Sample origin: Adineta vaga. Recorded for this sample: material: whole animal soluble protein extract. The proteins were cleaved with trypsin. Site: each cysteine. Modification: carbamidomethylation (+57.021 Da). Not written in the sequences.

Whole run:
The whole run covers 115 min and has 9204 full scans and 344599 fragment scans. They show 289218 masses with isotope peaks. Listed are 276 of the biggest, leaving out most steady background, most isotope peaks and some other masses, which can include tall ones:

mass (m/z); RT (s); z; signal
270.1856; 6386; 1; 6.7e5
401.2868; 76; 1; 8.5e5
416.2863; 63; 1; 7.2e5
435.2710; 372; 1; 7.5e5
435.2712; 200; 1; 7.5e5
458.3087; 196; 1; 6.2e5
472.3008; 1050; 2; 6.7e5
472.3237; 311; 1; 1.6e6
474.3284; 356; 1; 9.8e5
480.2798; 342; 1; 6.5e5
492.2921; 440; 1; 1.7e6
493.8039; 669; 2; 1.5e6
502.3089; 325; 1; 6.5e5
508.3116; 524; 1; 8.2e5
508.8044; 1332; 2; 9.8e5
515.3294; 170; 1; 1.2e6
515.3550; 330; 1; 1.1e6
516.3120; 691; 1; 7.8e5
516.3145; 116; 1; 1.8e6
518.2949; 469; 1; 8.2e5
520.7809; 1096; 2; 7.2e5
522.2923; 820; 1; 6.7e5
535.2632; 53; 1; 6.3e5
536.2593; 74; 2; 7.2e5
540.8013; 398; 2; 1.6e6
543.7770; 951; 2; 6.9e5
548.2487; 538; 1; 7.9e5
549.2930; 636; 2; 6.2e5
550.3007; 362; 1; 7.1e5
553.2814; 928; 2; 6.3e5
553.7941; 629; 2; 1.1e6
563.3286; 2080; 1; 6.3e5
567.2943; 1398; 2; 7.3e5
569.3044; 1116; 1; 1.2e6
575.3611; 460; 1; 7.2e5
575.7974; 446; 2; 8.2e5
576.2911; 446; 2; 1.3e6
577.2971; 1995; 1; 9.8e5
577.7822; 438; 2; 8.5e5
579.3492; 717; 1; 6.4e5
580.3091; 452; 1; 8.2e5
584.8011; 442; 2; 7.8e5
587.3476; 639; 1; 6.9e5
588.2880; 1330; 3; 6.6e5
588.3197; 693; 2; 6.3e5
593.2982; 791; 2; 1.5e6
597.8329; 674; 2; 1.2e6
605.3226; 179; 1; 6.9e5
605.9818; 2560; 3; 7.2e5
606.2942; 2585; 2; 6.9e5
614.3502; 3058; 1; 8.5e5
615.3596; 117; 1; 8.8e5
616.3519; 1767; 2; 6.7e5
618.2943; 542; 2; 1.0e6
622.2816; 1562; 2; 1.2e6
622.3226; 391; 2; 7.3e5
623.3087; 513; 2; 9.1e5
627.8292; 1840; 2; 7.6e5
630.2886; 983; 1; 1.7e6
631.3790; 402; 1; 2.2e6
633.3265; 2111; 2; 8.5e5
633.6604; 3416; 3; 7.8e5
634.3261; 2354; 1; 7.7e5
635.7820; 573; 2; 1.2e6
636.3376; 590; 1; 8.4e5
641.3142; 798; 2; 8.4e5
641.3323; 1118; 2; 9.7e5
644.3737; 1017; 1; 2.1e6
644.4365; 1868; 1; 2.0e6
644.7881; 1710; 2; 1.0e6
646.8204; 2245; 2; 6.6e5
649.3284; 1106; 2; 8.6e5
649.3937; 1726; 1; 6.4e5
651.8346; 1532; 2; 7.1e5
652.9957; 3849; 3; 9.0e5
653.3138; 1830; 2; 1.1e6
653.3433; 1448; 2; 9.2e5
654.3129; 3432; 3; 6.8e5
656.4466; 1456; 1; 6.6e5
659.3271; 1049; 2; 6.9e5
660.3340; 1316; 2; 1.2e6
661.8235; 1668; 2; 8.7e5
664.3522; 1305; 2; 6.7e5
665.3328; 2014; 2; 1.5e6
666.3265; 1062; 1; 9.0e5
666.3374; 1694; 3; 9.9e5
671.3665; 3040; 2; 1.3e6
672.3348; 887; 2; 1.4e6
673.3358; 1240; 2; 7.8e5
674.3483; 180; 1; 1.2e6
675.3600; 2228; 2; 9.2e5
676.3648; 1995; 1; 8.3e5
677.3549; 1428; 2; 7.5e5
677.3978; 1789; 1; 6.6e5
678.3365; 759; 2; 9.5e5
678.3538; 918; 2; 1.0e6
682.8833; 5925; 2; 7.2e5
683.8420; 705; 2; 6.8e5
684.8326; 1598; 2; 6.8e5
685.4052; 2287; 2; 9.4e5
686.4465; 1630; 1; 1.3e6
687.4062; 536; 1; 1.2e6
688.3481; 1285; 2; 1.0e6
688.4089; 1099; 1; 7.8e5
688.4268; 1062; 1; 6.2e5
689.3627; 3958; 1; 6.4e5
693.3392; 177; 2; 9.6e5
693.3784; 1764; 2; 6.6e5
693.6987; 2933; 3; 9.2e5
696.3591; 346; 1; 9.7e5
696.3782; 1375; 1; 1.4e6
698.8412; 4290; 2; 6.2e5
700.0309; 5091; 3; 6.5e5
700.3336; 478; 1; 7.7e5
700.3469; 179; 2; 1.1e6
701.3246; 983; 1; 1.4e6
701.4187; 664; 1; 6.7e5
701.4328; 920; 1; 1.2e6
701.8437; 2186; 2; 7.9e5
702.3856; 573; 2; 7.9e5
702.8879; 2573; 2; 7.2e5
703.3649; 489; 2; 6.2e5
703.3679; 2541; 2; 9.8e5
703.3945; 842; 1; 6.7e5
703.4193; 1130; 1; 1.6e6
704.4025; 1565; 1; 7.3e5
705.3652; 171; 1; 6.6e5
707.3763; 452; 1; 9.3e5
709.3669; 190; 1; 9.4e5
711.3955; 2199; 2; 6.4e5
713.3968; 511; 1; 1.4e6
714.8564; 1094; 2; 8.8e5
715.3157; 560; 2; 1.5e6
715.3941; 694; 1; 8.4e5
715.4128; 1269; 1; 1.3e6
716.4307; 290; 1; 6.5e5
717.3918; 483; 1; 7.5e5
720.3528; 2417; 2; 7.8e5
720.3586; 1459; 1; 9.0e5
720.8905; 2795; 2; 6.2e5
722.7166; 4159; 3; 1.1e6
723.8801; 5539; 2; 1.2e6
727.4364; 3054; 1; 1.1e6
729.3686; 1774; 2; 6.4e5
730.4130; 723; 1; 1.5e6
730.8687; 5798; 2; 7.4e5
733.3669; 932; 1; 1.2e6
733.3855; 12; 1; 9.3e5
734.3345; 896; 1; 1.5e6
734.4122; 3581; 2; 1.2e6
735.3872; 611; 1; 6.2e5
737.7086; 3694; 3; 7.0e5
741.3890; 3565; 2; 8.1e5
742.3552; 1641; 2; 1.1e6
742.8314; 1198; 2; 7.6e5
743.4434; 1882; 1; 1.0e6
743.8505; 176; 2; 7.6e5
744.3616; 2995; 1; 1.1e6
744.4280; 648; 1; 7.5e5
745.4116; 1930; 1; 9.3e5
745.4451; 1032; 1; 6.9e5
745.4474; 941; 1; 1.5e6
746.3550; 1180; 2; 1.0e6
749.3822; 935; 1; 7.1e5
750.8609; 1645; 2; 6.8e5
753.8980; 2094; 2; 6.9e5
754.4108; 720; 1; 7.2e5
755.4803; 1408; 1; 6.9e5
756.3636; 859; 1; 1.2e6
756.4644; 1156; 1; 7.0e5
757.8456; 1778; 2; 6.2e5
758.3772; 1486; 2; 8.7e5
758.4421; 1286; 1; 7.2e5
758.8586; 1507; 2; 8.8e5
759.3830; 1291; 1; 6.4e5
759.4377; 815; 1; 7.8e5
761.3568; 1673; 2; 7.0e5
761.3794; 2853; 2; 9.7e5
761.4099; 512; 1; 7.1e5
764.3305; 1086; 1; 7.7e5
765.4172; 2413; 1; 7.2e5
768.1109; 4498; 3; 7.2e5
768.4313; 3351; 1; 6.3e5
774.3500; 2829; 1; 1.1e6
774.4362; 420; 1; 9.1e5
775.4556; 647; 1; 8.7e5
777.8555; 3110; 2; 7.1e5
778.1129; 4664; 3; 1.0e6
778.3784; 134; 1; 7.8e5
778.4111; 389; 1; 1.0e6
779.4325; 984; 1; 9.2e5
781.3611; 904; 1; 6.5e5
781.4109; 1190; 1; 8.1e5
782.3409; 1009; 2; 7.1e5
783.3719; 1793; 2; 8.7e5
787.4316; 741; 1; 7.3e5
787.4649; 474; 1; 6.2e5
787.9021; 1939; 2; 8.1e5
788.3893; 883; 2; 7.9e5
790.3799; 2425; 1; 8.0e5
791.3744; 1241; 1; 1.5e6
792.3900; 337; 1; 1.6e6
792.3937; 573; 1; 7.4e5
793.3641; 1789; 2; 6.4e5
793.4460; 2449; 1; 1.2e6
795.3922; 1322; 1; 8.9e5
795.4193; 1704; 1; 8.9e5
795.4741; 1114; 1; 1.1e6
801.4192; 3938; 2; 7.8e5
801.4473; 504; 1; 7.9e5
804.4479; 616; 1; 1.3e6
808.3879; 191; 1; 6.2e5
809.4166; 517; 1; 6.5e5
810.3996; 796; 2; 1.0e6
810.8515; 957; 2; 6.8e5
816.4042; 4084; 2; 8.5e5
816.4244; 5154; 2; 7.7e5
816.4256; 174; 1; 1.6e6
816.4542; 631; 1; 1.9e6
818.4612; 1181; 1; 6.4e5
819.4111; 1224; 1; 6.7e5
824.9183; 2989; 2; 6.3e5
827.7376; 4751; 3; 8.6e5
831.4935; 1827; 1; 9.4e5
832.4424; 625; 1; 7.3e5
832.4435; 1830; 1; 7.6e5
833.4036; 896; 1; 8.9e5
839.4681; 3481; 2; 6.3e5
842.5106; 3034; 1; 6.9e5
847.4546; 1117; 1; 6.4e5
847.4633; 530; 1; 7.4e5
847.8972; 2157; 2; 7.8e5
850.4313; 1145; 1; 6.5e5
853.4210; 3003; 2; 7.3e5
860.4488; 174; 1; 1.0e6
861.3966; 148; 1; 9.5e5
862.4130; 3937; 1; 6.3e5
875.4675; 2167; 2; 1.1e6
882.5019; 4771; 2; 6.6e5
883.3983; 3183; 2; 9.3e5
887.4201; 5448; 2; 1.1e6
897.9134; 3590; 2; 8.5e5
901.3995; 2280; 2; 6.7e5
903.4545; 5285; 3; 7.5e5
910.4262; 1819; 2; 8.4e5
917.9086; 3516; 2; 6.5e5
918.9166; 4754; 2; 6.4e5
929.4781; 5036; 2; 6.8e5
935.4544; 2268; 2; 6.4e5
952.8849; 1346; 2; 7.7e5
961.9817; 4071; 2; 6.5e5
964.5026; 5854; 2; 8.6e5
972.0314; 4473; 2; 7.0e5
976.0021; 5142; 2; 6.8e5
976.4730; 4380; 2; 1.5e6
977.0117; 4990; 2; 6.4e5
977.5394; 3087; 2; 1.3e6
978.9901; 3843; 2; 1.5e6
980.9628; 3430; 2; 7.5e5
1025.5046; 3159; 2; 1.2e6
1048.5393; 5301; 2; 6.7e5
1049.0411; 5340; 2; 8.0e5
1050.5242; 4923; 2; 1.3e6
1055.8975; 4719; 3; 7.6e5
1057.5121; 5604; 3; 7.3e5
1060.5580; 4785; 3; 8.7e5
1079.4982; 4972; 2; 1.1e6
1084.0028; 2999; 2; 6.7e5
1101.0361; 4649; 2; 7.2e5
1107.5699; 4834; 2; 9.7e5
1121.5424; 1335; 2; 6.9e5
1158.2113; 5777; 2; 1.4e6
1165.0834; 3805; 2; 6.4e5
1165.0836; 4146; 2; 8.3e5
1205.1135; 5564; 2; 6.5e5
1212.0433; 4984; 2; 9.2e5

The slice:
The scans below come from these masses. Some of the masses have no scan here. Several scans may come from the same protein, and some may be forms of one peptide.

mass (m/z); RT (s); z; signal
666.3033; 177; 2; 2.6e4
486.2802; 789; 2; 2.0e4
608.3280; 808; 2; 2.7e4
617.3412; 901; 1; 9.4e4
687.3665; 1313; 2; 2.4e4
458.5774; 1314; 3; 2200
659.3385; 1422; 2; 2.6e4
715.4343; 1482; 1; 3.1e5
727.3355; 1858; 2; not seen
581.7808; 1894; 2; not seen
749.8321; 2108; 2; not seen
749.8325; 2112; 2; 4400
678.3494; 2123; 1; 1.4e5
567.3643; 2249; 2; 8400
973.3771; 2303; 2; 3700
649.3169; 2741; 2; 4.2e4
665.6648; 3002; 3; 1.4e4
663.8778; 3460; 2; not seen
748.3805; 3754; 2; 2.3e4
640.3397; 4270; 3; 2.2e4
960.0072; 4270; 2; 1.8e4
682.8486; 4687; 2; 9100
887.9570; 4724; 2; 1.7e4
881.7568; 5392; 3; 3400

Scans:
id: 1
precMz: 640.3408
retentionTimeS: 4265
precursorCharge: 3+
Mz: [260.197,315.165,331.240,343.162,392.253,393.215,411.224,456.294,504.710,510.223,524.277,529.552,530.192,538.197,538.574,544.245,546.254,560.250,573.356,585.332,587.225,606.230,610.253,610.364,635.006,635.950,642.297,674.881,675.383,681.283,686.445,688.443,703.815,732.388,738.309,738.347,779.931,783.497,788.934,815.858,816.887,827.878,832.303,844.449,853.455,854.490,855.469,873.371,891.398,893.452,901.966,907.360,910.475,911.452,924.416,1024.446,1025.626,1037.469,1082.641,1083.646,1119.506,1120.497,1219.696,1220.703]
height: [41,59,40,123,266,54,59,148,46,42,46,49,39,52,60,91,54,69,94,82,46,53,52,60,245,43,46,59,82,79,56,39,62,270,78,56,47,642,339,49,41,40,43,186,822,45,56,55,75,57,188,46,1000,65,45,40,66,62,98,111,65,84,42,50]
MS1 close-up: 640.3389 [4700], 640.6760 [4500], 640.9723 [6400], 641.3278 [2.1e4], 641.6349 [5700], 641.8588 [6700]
Potential peptides: unknown

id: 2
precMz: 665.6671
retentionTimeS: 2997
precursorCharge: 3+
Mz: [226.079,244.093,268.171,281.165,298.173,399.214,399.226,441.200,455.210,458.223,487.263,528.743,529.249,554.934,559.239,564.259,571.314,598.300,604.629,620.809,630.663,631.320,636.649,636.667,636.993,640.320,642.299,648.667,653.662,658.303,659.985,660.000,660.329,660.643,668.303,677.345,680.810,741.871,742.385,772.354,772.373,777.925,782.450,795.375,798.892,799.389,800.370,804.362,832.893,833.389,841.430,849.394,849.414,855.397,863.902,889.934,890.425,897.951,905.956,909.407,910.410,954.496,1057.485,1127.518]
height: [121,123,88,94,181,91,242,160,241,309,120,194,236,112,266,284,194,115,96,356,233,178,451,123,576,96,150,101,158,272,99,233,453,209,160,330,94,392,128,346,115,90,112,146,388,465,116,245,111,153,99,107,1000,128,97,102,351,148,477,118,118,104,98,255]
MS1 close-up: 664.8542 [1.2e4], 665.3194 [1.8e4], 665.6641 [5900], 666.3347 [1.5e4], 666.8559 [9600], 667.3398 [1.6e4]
Potential peptides:
1) SPLTNELIAFHNVCSHR [secure]
Protein: Choline monooxygenase, chloroplastic (VCS650_LOCUS35769, A0A815K3Y1, Adineta steineri)
Fragment annotation: [(244.093, "int NE"), (298.173, "b3+"), (399.214, "y3+"), (399.226, "b4+"), (455.210, "y7++"), (458.223, "int LTNE"), (528.743, "y8++"), (529.249, "y8++ isotope"), (559.239, "y4+"), (564.259, "y9++"), (620.809, "y10++"), (642.299, "b6+"), (658.303, "y5+"), (659.985, "precursor-NH3+++"), (660.329, "b12-H2O++"), (677.345, "y11++"), (741.871, "y12++"), (772.354, "y6+"), (798.892, "b14++"), (799.389, "b14++ isotope"), (849.414, "y14++"), (905.956, "y15++"), (909.407, "y7+"), (910.410, "y7+ isotope"), (954.496, "y16++"), (1127.518, "y9+")]

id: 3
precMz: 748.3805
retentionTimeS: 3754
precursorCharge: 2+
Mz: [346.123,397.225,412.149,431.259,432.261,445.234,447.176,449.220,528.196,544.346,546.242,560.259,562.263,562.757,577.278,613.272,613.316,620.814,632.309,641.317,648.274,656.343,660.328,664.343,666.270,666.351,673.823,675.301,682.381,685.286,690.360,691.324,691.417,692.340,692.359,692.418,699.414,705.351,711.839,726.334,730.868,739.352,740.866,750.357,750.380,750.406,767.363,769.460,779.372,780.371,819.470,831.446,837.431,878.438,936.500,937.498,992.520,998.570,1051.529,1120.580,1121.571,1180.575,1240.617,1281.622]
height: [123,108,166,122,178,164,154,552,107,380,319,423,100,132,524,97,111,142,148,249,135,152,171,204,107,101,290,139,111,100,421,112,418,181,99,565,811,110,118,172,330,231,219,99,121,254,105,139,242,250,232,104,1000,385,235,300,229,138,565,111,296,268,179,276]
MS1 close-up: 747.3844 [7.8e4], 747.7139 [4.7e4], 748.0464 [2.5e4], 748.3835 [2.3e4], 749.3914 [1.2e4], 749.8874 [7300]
Potential peptides:
1) ITTEDVFLQMGNK [secure]
Protein: PIH1D1/2/3 CS-like domain-containing protein (EDS130_LOCUS13557, A0A814EZW9, Adineta ricciae)
Fragment annotation: [(346.123, "int TED"), (445.234, "b4+"), (447.176, "int TTED"), (449.220, "y4+"), (560.259, "b5+"), (577.278, "y5+"), (632.309, "y11-H2O++"), (641.317, "y11++"), (690.360, "y6+"), (837.431, "y7+"), (936.500, "y8+"), (1051.529, "y9+"), (1180.575, "y10+"), (1281.622, "y11+")]

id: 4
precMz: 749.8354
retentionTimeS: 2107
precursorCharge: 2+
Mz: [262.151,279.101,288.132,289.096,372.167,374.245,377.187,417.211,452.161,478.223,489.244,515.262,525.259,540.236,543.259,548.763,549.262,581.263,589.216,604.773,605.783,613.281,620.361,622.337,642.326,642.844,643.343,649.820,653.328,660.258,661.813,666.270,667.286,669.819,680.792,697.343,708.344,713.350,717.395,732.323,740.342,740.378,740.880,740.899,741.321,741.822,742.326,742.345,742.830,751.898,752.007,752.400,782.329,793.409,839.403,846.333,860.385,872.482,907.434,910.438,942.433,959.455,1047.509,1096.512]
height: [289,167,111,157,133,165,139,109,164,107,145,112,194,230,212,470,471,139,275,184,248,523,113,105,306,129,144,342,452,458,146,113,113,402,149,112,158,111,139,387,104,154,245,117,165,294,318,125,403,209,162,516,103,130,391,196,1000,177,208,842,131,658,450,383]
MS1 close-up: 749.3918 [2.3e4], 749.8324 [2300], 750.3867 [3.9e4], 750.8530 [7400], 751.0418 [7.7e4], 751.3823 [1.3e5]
Potential peptides:
1) CQYHAWLYDSR [secure]
Protein: Choline monooxygenase, chloroplastic (VCS650_LOCUS35769, A0A815K3Y1, Adineta steineri)
Fragment annotation: [(262.151, "y2+"), (289.096, "b2+"), (372.167, "int YHA"), (452.161, "b3+"), (540.236, "y4+"), (589.216, "b4+"), (605.783, "y9++"), (653.328, "y5+"), (660.258, "b5+"), (669.819, "y10++"), (741.321, "precursor-NH3++"), (741.822, "precursor-NH3++ isotope"), (742.326, "precursor-NH3++ 2nd isotope"), (742.830, "precursor-NH3++ 3rd isotope"), (839.403, "y6+"), (846.333, "b6+"), (910.438, "y7+"), (1047.509, "y8+")]

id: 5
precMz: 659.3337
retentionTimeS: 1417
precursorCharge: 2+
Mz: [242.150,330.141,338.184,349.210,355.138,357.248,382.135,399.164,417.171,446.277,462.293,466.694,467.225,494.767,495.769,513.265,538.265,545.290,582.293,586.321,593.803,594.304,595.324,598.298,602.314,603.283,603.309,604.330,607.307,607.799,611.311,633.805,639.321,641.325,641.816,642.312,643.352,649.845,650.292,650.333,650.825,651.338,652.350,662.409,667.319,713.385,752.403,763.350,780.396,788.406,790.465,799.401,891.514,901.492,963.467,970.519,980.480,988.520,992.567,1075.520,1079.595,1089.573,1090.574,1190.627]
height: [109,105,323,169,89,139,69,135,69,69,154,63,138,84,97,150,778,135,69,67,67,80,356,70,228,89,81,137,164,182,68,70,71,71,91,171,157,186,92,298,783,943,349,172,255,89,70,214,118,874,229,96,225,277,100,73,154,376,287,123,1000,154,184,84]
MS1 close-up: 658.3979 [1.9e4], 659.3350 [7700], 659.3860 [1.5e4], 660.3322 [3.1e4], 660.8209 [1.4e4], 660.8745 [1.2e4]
Potential peptides:
1) NNTSIHLAEYR [secure]
Protein: Aminoglycoside N(3)-acetyltransferase (KXQ929_LOCUS30076, A0A819QPN9, Adineta steineri)
Fragment annotation: [(330.141, "b3+"), (338.184, "y2+"), (399.164, "b4-H2O+"), (417.171, "b4+"), (467.225, "y3+"), (494.767, "y8++"), (538.265, "y4+"), (545.290, "y9++"), (593.803, "y10-NH3++"), (594.304, "y10-NH3++ isotope"), (602.314, "y10++"), (639.321, "a6+"), (650.292, "b6-NH3+"), (650.333, "precursor-H2O++"), (650.825, "precursor-NH3++"), (651.338, "y5+"), (667.319, "b6+"), (752.403, "a7+"), (780.396, "b7+"), (788.406, "y6+"), (901.492, "y7+"), (963.467, "b9-NH3+"), (970.519, "y8-H2O+"), (980.480, "b9+"), (988.520, "y8+"), (1089.573, "y9+"), (1090.574, "y9+ isotope")]

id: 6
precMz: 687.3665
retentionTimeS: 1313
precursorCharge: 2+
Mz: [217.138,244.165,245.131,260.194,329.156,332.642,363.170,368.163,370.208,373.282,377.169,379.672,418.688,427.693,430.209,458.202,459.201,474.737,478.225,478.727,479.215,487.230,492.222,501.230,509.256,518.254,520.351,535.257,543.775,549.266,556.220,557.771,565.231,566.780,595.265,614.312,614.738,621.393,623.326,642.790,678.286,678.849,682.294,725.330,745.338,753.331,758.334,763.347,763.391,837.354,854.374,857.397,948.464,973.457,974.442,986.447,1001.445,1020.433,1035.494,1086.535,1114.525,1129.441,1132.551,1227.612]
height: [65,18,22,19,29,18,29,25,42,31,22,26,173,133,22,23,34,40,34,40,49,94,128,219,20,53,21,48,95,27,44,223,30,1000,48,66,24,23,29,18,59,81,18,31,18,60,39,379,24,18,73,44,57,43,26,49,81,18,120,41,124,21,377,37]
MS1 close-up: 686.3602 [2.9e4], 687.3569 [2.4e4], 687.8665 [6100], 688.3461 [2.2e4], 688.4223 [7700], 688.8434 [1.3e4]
Potential peptides:
1) RGDEHSATFLIK [secure]
Protein: Ankyrin repeat and FYVE domain-containing protein 1 (XAT740_LOCUS16116, A0A814KZ01, Adineta ricciae)
Fragment annotation: [(260.194, "y2+"), (329.156, "b3+"), (332.642, "b6-H2O++"), (368.163, "b7-H2O++"), (373.282, "y3+"), (377.169, "b7++"), (418.688, "b8-H2O++"), (427.693, "b8++"), (430.209, "a4+"), (458.202, "b4+"), (492.222, "b9-H2O++"), (501.230, "b9++"), (520.351, "y4+"), (557.771, "b10++"), (595.265, "b5+"), (614.312, "b11++"), (621.393, "y5+"), (678.849, "precursor-NH3++"), (682.294, "b6+"), (725.330, "a7+"), (753.331, "b7+"), (837.354, "b8-NH3+"), (854.374, "b8+"), (973.457, "a9+"), (1001.445, "b9+"), (1086.535, "a10+"), (1114.525, "b10+"), (1227.612, "b11+")]

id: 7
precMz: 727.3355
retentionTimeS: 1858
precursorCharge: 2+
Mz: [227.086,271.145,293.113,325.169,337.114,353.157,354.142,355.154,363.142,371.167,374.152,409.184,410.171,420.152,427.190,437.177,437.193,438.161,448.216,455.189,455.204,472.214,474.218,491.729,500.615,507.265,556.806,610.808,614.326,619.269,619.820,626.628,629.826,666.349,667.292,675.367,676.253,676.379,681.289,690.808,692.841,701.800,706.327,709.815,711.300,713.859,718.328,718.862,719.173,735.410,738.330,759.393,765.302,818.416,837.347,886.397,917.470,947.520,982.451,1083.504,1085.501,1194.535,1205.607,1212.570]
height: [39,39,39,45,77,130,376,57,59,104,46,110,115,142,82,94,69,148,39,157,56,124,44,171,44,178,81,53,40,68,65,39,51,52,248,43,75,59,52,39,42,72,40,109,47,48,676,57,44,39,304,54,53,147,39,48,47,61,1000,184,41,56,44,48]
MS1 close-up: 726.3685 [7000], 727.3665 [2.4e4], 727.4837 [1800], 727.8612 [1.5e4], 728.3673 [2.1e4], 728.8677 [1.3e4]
Potential peptides:
1) QNQTPFACSMAAK [probable]
Protein: a variant or close relative of Ankyrin repeat and FYVE domain-containing protein 1 (XAT740_LOCUS16116, A0A814KZ01, Adineta ricciae)
Fragment annotation: [(353.157, "b3-H2O+"), (354.142, "b3-NH3+"), (371.167, "b3+"), (455.189, "b4-NH3+"), (472.214, "b4+"), (491.729, "y9++"), (507.265, "y5+"), (667.292, "y6+"), (718.328, "precursor-H2O++"), (738.330, "y7+"), (982.451, "y9+"), (1083.504, "y10+"), (1194.535, "y11-NH3+")]

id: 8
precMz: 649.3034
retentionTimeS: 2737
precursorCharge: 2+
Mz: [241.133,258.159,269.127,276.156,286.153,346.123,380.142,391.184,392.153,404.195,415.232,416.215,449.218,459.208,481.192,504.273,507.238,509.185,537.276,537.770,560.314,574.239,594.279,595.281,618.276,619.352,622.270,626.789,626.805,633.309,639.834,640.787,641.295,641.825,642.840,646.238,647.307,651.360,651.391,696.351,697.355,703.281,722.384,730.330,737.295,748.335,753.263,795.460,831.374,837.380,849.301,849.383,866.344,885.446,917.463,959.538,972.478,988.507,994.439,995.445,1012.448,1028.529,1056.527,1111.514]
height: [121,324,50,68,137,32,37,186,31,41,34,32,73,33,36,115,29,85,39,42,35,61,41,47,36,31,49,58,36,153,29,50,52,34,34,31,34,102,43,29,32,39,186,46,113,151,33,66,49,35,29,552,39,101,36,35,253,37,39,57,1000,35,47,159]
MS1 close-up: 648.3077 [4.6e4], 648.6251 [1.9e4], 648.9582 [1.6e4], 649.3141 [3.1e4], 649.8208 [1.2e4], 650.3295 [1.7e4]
Potential peptides:
1) WVYTDEIDEK [secure]
Protein: Ankyrin repeat and FYVE domain-containing protein 1 (XAT740_LOCUS16116, A0A814KZ01, Adineta ricciae)
Fragment annotation: [(258.159, "a2+"), (276.156, "y2+"), (286.153, "b2+"), (346.123, "int TDE"), (380.142, "int YTD"), (391.184, "y3+"), (449.218, "b3+"), (459.208, "int TDEI"), (509.185, "int YTDE"), (633.309, "y5+"), (640.787, "precursor-NH3++"), (641.295, "precursor-NH3++ isotope"), (730.330, "y6-H2O+"), (748.335, "y6+"), (831.374, "y7-H2O+"), (849.383, "y7+"), (994.439, "y8-H2O+"), (1012.448, "y8+"), (1111.514, "y9+")]

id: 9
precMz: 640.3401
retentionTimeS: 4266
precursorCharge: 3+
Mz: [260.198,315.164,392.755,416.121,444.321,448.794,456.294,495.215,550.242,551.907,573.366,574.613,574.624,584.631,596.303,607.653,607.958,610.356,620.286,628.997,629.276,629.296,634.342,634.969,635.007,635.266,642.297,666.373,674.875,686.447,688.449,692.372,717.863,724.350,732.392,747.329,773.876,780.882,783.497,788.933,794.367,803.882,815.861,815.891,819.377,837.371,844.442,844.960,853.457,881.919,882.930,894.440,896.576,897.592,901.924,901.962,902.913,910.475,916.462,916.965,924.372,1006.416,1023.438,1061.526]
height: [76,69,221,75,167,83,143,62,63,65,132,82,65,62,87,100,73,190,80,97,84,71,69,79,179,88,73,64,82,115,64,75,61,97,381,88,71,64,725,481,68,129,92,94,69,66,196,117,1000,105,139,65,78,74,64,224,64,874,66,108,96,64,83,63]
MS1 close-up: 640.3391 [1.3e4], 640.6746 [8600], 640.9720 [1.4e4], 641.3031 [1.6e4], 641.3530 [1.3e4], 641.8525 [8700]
Potential peptides: no peptide assigned

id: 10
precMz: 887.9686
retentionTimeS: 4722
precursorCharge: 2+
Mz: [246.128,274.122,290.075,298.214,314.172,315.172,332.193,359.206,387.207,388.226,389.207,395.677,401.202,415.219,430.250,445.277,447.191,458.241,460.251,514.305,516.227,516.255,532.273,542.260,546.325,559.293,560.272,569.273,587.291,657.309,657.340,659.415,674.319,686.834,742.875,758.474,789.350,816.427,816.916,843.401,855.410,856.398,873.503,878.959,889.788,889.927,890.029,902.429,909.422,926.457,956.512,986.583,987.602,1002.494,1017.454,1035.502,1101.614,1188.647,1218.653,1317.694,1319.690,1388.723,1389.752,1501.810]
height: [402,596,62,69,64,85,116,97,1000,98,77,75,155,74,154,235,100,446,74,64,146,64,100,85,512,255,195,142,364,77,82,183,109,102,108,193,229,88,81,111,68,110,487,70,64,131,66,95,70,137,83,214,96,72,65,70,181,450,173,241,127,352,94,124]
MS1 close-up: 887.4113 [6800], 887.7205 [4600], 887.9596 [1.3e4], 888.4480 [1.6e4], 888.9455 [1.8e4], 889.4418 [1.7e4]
Potential peptides: unidentified

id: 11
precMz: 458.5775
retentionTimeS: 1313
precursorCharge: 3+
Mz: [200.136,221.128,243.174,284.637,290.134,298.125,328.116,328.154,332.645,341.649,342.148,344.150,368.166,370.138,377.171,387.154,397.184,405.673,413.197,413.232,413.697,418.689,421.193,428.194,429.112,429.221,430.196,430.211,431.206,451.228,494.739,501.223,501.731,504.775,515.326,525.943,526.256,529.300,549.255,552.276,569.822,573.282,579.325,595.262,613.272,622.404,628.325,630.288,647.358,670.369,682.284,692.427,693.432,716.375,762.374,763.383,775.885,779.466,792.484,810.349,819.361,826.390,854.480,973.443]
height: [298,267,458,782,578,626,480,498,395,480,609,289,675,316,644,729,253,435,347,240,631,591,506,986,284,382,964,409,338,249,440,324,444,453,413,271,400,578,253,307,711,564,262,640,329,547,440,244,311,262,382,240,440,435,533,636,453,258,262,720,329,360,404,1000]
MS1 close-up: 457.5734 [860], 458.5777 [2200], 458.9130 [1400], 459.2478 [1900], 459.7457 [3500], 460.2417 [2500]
The same neutral mass as scan 6, at another charge and at about the same time. The peaks in common include that scan's b5+, b6+, b7++ and b9++.
Potential peptides:
1) RGDEHSATFLIK [probable]
Protein: Ankyrin repeat and FYVE domain-containing protein 1 (XAT740_LOCUS16116, A0A814KZ01, Adineta ricciae)
Fragment annotation: [(243.174, "y2-NH3+"), (332.645, "b6-H2O++"), (341.649, "b6++"), (368.166, "b7-H2O++"), (377.171, "b7++"), (418.689, "b8-H2O++"), (501.223, "b9++"), (549.255, "b10-NH3++"), (595.262, "b5+"), (682.284, "b6+"), (692.427, "y6+"), (779.466, "y7+")]

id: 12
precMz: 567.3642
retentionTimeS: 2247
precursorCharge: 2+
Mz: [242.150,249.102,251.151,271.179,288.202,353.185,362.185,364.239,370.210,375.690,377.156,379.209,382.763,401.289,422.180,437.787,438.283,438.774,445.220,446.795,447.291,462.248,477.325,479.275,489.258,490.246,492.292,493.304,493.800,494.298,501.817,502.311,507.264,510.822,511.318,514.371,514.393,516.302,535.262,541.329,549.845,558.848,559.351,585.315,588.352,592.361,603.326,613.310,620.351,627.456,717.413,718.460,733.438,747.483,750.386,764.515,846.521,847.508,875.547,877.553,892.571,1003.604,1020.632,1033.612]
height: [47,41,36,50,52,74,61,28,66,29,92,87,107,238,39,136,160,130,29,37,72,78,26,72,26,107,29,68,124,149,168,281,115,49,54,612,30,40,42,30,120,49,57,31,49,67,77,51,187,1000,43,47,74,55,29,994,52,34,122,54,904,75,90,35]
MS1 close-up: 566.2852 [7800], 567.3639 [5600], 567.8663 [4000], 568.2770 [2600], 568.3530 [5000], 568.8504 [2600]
Potential peptides:
1) LQQHLILLR [secure]
Protein: a variant or close relative of Ankyrin repeat and FYVE domain-containing protein 1 (XAT740_LOCUS16116, A0A814KZ01, Adineta ricciae)
Fragment annotation: [(242.150, "b2+"), (251.151, "int HL"), (271.179, "y2-NH3+"), (288.202, "y2+"), (353.185, "b3-NH3+"), (370.210, "b3+"), (379.209, "int QHL"), (382.763, "y6++"), (401.289, "y3+"), (438.283, "y7-NH3++"), (446.795, "y7++"), (479.275, "a4+"), (489.258, "b4-H2O+"), (490.246, "b4-NH3+"), (492.292, "int QHLI"), (502.311, "y8-NH3++"), (507.264, "b4+"), (510.822, "y8++"), (514.371, "y4+"), (558.848, "precursor-NH3++"), (559.351, "precursor-NH3++ isotope"), (592.361, "a5+"), (603.326, "b5-NH3+"), (620.351, "b5+"), (627.456, "y5+"), (733.438, "b6+"), (747.483, "y6-NH3+"), (764.515, "y6+"), (846.521, "b7+"), (875.547, "y7-NH3+"), (892.571, "y7+"), (1003.604, "y8-NH3+"), (1020.632, "y8+")]

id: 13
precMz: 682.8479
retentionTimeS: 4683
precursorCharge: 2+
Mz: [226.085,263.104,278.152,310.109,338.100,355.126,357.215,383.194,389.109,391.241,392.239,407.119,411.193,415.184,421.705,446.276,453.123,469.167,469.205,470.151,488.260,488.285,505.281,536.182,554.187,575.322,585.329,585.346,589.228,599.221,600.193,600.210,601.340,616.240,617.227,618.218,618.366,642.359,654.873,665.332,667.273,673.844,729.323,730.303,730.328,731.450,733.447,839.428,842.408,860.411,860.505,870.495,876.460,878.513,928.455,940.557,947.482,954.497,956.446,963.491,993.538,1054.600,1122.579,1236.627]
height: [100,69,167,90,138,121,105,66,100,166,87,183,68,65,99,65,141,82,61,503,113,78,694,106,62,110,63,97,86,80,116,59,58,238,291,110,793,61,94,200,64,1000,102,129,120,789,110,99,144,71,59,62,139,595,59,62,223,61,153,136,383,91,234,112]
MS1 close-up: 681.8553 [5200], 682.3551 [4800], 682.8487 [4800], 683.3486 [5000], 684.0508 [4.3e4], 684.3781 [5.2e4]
Potential peptides:
1) QNEDFLLNLMK [secure]
Protein: Ankyrin repeat and FYVE domain-containing protein 1 (XAT740_LOCUS16116, A0A814KZ01, Adineta ricciae)
Fragment annotation: [(226.085, "b2-NH3+"), (263.104, "int DF"), (278.152, "y2+"), (355.126, "b3-NH3+"), (391.241, "y3+"), (469.167, "b4-H2O+"), (470.151, "b4-NH3+"), (488.260, "y4-NH3+"), (488.285, "int FLLN"), (505.281, "y4+"), (601.340, "y5-NH3+"), (616.240, "b5-H2O+"), (617.227, "b5-NH3+"), (618.366, "y5+"), (673.844, "precursor-H2O++"), (729.323, "b6-H2O+"), (730.303, "b6-NH3+"), (731.450, "y6+"), (842.408, "b7-H2O+"), (860.411, "b7+"), (878.513, "y7+"), (956.446, "b8-H2O+"), (993.538, "y8+"), (1122.579, "y9+"), (1236.627, "y10+")]

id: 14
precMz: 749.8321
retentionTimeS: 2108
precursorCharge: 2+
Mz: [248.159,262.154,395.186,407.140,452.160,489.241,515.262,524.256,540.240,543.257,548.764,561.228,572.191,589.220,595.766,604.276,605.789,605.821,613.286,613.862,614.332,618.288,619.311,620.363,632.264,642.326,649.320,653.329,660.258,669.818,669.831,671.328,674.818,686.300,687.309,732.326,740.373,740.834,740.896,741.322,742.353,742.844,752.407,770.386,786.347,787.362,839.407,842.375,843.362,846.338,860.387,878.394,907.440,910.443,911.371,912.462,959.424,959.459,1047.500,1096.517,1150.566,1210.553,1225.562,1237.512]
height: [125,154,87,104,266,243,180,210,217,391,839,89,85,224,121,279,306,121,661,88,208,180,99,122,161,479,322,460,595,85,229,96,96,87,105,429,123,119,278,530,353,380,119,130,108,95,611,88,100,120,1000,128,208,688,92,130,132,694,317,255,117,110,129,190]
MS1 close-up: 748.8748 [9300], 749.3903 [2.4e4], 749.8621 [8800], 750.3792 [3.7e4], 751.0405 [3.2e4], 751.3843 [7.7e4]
The same precursor as scan 4 and at about the same time. The peaks in common include that scan's y2+, y4+, y5+, y6+, y7+, y8+, y9++ and y10++.
Potential peptides:
1) CQYHAWLYDSR [secure]
Protein: Choline monooxygenase, chloroplastic (VCS650_LOCUS35769, A0A815K3Y1, Adineta steineri)
Fragment annotation: [(262.154, "y2+"), (395.186, "int HAW"), (452.160, "b3+"), (524.256, "y8++"), (540.240, "y4+"), (561.228, "a4+"), (572.191, "b4-NH3+"), (589.220, "b4+"), (605.789, "y9++"), (632.264, "a5+"), (653.329, "y5+"), (660.258, "b5+"), (669.818, "y10++"), (740.834, "precursor-H2O++"), (741.322, "precursor-NH3++"), (839.407, "y6+"), (846.338, "b6+"), (910.443, "y7+"), (959.424, "b7+"), (1047.500, "y8+"), (1237.512, "b9+")]

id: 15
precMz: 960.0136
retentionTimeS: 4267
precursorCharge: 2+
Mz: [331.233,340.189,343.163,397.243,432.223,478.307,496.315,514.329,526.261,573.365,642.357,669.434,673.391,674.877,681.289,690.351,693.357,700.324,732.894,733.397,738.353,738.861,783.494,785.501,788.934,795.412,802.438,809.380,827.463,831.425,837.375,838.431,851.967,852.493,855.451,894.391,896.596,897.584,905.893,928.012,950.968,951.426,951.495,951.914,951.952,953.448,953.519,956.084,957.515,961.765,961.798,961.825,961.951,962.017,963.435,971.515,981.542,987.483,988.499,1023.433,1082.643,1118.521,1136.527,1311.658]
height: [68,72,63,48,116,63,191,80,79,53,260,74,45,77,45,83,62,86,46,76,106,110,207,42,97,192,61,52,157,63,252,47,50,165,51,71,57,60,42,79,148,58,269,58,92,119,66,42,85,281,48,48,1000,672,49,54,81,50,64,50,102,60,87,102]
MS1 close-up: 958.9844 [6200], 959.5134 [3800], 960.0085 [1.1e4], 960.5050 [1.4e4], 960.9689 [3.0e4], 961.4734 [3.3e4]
Potential peptides: not identified

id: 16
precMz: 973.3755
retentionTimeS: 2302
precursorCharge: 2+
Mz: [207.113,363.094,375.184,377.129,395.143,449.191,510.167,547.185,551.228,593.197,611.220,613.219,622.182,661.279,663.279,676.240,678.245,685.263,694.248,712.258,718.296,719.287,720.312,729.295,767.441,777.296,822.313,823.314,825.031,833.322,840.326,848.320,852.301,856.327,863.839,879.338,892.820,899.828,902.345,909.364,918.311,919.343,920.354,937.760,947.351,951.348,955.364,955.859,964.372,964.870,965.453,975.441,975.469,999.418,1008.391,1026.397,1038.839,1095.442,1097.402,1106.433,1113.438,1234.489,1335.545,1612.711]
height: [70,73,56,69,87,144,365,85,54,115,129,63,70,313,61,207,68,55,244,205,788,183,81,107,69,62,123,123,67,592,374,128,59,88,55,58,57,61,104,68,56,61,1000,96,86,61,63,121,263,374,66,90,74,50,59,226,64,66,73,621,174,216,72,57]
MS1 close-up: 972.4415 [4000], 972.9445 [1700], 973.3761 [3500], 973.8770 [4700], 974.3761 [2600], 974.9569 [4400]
Potential peptides: no confident match

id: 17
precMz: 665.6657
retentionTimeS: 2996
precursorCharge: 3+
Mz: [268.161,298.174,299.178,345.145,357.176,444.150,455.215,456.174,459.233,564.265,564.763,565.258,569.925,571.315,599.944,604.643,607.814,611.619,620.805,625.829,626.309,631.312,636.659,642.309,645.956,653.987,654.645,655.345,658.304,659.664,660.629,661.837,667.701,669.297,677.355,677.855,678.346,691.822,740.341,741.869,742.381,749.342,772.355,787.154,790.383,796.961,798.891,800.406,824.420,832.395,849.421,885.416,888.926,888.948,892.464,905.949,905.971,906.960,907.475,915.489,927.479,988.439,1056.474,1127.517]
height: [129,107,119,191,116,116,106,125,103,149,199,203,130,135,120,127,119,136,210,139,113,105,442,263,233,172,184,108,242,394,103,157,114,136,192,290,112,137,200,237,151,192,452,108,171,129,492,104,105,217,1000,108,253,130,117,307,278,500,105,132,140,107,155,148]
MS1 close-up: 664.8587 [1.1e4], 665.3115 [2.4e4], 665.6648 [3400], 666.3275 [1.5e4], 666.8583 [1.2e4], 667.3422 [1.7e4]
Same precursor as scan 2 and at about the same time. Recurring here: scan 2's y7++, y9+, y9++, y10++, y11++, y12++, y14++ and y15++.
Potential peptides:
1) SPLTNELIAFHNVCSHR [secure]
Protein: Choline monooxygenase, chloroplastic (VCS650_LOCUS35769, A0A815K3Y1, Adineta steineri)
Fragment annotation: [(298.174, "b3+"), (357.176, "int NEL"), (455.215, "y7++"), (564.265, "y9++"), (564.763, "y9++ isotope"), (620.805, "y10++"), (636.659, "y16+++"), (642.309, "b6+"), (658.304, "y5+"), (659.664, "precursor-H2O+++"), (677.355, "y11++"), (677.855, "y11++ isotope"), (741.869, "y12++"), (772.355, "y6+"), (790.383, "b14-NH3++"), (798.891, "b14++"), (849.421, "y14++"), (905.949, "y15++"), (1056.474, "y8+"), (1127.517, "y9+")]

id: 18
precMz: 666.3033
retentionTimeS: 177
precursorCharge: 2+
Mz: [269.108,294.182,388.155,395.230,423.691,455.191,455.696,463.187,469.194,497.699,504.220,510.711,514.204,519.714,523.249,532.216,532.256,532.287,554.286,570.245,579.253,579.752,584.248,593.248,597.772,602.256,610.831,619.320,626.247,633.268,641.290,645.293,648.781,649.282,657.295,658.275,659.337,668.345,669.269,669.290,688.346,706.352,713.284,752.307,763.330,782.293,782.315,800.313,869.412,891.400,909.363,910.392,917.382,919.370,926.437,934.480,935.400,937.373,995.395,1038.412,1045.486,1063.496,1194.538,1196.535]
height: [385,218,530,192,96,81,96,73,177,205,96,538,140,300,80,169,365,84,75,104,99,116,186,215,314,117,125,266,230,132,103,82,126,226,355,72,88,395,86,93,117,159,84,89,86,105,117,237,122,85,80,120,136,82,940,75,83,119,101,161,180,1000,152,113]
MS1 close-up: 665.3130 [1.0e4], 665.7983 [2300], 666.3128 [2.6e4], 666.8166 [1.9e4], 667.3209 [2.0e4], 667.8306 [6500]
Potential peptides:
1) HMHGYSSHTFK [favoured]
Fragment annotation: [(269.108, "b2+"), (294.182, "y2+"), (388.155, "b3-H2O+"), (395.230, "y3+"), (463.187, "b4+"), (469.194, "b8++"), (510.711, "b9-H2O++"), (519.714, "b9++"), (523.249, "y9-H2O++"), (532.256, "y9++"), (532.287, "y4+"), (584.248, "b10-H2O++"), (593.248, "b10++"), (597.772, "y10++"), (619.320, "y5+"), (626.247, "b5+"), (657.295, "precursor-H2O++"), (688.346, "y6-H2O+"), (706.352, "y6+"), (713.284, "b6+"), (800.313, "b7+"), (869.412, "y7+"), (919.370, "b8-H2O+"), (926.437, "y8+"), (937.373, "b8+"), (1038.412, "b9+"), (1045.486, "y9-H2O+"), (1063.496, "y9+"), (1194.538, "y10+")]

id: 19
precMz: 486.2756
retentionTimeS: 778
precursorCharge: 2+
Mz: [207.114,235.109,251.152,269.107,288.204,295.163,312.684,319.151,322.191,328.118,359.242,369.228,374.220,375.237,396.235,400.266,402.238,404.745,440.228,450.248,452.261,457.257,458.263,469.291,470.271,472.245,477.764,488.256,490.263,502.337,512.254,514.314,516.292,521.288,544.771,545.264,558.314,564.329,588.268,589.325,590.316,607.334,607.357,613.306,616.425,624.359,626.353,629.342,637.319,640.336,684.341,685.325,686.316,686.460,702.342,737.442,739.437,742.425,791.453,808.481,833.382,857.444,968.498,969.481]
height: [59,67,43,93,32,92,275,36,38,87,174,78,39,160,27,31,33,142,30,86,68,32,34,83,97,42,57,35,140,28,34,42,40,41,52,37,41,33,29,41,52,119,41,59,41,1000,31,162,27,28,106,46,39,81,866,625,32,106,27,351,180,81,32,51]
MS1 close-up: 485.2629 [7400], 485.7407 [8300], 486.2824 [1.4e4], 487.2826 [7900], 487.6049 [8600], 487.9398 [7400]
Potential peptides:
1) YALHQAIR [secure]
Protein: Ankyrin repeat and FYVE domain-containing protein 1 (XAT740_LOCUS16116, A0A814KZ01, Adineta ricciae)
Fragment annotation: [(207.114, "a2+"), (235.109, "b2+"), (251.152, "int LH"), (288.204, "y2+"), (312.684, "y5++"), (322.191, "int ALH"), (359.242, "y3+"), (369.228, "y6++"), (396.235, "y7-NH3++"), (404.745, "y7++"), (450.248, "int ALHQ"), (469.291, "y4-H2O+"), (470.271, "y4-NH3+"), (477.764, "precursor-NH3++"), (607.334, "y5-NH3+"), (613.306, "b5+"), (624.359, "y5+"), (684.341, "b6+"), (737.442, "y6+"), (791.453, "y7-NH3+"), (808.481, "y7+")]

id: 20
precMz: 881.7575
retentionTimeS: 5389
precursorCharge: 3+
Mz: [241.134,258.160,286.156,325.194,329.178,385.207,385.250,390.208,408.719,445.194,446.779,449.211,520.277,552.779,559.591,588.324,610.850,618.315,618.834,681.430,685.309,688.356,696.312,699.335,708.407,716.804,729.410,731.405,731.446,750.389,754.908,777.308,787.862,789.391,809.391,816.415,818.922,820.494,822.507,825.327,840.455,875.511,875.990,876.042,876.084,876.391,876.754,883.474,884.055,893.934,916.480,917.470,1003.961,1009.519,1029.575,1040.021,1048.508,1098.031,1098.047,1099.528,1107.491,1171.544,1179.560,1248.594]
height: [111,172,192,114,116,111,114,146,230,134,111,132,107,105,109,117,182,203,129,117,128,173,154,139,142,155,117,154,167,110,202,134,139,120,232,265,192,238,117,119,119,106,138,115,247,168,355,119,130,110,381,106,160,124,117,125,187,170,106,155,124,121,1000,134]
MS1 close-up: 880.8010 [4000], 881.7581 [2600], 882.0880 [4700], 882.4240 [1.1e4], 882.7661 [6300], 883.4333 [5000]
Potential peptides:
1) WVYTDEIDEKQNEDFLLNLMK [uncertain]
Protein: Ankyrin repeat and FYVE domain-containing protein 1 (XAT740_LOCUS16116, A0A814KZ01, Adineta ricciae), if the peptide is right
Fragment annotation: [(258.160, "a2+"), (286.156, "b2+"), (449.211, "b3+"), (731.446, "y6+"), (876.084, "precursor-NH3+++"), (1098.031, "y18++"), (1179.560, "y19++")]

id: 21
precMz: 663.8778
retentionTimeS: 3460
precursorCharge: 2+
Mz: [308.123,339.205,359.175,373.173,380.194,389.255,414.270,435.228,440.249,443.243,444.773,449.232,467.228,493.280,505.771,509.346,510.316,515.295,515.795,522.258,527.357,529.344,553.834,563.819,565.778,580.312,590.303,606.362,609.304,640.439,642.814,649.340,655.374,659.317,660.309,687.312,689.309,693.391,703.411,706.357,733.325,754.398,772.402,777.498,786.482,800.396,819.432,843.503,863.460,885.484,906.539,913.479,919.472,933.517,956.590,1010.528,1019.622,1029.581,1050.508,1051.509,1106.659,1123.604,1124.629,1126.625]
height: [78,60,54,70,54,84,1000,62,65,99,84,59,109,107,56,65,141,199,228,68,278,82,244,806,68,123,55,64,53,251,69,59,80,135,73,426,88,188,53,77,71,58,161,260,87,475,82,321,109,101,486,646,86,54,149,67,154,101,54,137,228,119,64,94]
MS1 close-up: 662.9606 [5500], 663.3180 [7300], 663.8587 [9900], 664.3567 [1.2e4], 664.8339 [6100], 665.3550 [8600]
Potential peptides:
1) GYSIEHILPIGK [secure]
Protein: Choline monooxygenase, chloroplastic (VCS650_LOCUS35769, A0A815K3Y1, Adineta steineri)
Fragment annotation: [(308.123, "b3+"), (380.194, "int IEH"), (389.255, "y7++"), (414.270, "y4+"), (444.773, "y8-H2O++"), (467.228, "int SIEH"), (493.280, "int IEHI"), (505.771, "b9++"), (510.316, "y9++"), (527.357, "y5+"), (553.834, "y10++"), (640.439, "y6+"), (659.317, "a6+"), (687.312, "b6+"), (772.402, "a7+"), (777.498, "y7+"), (800.396, "b7+"), (885.484, "a8+"), (906.539, "y8+"), (913.479, "b8+"), (1010.528, "b9+"), (1019.622, "y9+"), (1106.659, "y10+"), (1123.604, "b10+")]

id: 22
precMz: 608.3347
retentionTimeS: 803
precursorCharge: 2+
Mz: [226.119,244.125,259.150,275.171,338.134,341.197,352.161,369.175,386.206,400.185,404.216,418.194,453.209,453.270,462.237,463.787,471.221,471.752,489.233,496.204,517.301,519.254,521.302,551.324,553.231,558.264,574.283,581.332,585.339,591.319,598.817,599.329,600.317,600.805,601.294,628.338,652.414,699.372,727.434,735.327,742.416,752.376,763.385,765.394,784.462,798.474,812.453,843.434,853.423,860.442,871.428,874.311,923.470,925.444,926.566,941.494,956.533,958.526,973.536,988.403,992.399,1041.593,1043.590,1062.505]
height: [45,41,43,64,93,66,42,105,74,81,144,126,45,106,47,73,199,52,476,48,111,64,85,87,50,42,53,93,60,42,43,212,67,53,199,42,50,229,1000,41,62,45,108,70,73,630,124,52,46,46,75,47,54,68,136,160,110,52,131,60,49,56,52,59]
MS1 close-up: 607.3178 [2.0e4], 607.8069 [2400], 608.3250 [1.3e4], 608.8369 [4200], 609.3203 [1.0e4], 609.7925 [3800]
Potential peptides:
1) SSDKAPLLEQK [secure]
Protein: CUB domain-containing protein (EDS130_LOCUS33505, A0A815HKA1, Adineta ricciae)
Fragment annotation: [(275.171, "y2+"), (386.206, "y3-H2O+"), (400.185, "b4-H2O+"), (404.216, "y3+"), (418.194, "b4+"), (453.270, "int PLLE"), (463.787, "y8++"), (471.221, "b5-H2O+"), (489.233, "b5+"), (517.301, "y4+"), (521.302, "y9++"), (581.332, "int PLLEQ"), (599.329, "precursor-H2O++"), (699.372, "b7+"), (727.434, "y6+"), (784.462, "a8+"), (798.474, "y7+"), (812.453, "b8+"), (926.566, "y8+"), (941.494, "b9+"), (1041.593, "y9+")]

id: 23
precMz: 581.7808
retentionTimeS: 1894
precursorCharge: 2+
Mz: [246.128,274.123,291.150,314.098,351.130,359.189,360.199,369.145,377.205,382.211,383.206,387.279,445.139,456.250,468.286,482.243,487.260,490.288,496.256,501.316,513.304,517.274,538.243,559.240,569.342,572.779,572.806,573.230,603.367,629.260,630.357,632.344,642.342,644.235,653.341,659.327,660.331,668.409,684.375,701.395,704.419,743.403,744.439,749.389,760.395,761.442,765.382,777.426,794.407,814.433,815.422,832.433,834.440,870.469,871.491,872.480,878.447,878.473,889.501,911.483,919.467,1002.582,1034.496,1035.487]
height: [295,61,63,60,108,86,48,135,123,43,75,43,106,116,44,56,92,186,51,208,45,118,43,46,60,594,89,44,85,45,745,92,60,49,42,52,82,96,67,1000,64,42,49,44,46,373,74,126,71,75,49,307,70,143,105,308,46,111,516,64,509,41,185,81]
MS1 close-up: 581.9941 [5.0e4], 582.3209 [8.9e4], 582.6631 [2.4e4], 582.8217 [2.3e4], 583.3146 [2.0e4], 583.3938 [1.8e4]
Potential peptides:
1) QDSMAENLVR [secure]
Protein: Ankyrin repeat and FYVE domain-containing protein 1 (XAT740_LOCUS16116, A0A814KZ01, Adineta ricciae)
Fragment annotation: [(314.098, "b3-NH3+"), (445.139, "b4-NH3+"), (501.316, "y4+"), (572.779, "precursor-H2O++"), (630.357, "y5+"), (644.235, "b6-H2O+"), (684.375, "y6-NH3+"), (701.395, "y6+"), (814.433, "y7-H2O+"), (832.433, "y7+"), (919.467, "y8+"), (1034.496, "y9+")]

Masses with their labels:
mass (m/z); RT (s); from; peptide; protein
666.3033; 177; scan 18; HMHGYSSHTFK (uncertain); -
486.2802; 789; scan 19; YALHQAIR; Ankyrin repeat and FYVE domain-containing protein 1 (A0A814KZ01)
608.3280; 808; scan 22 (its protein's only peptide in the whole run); SSDKAPLLEQK; CUB domain-containing protein (A0A815HKA1) (rests on one peptide)
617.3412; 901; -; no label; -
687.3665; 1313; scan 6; RGDEHSATFLIK; Ankyrin repeat and FYVE domain-containing protein 1 (A0A814KZ01)
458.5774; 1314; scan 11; RGDEHSATFLIK; Ankyrin repeat and FYVE domain-containing protein 1 (A0A814KZ01)
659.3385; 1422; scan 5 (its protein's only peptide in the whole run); NNTSIHLAEYR; Aminoglycoside N(3)-acetyltransferase (A0A819QPN9) (rests on one peptide)
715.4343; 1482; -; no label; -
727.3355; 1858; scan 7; QNQTPFACSMAAK; a variant or close relative of Ankyrin repeat and FYVE domain-containing protein 1 (A0A814KZ01)
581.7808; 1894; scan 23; QDSMAENLVR; Ankyrin repeat and FYVE domain-containing protein 1 (A0A814KZ01)
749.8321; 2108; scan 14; CQYHAWLYDSR; Choline monooxygenase, chloroplastic (A0A815K3Y1)
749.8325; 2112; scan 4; CQYHAWLYDSR; Choline monooxygenase, chloroplastic (A0A815K3Y1)
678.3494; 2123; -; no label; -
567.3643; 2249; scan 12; LQQHLILLR; a variant or close relative of Ankyrin repeat and FYVE domain-containing protein 1 (A0A814KZ01)
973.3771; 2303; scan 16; no label; -
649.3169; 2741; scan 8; WVYTDEIDEK; Ankyrin repeat and FYVE domain-containing protein 1 (A0A814KZ01)
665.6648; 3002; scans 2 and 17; SPLTNELIAFHNVCSHR; Choline monooxygenase, chloroplastic (A0A815K3Y1)
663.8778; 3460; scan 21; GYSIEHILPIGK; Choline monooxygenase, chloroplastic (A0A815K3Y1)
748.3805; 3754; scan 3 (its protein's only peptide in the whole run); ITTEDVFLQMGNK; PIH1D1/2/3 CS-like domain-containing protein (A0A814EZW9) (rests on one peptide)
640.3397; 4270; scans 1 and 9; no label; -
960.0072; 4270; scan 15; no label; -
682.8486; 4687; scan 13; QNEDFLLNLMK; Ankyrin repeat and FYVE domain-containing protein 1 (A0A814KZ01)
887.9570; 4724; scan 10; no label; -
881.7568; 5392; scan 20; WVYTDEIDEKQNEDFLLNLMK (uncertain); Ankyrin repeat and FYVE domain-containing protein 1 (A0A814KZ01), if the peptide is right

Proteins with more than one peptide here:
- Scans 2, 4, 14, 17 and 21: 3 peptides of Choline monooxygenase, chloroplastic (VCS650_LOCUS35769, A0A815K3Y1, Adineta steineri). These scans cover residues 98-114, 139-149 and 304-315 of its 404 residues.
- Scans 6, 7, 8, 11, 12, 13, 19 and 23: 7 peptides of Ankyrin repeat and FYVE domain-containing protein 1 (XAT740_LOCUS16116, A0A814KZ01, Adineta ricciae) or of its close relatives. Scan 20 may belong here too.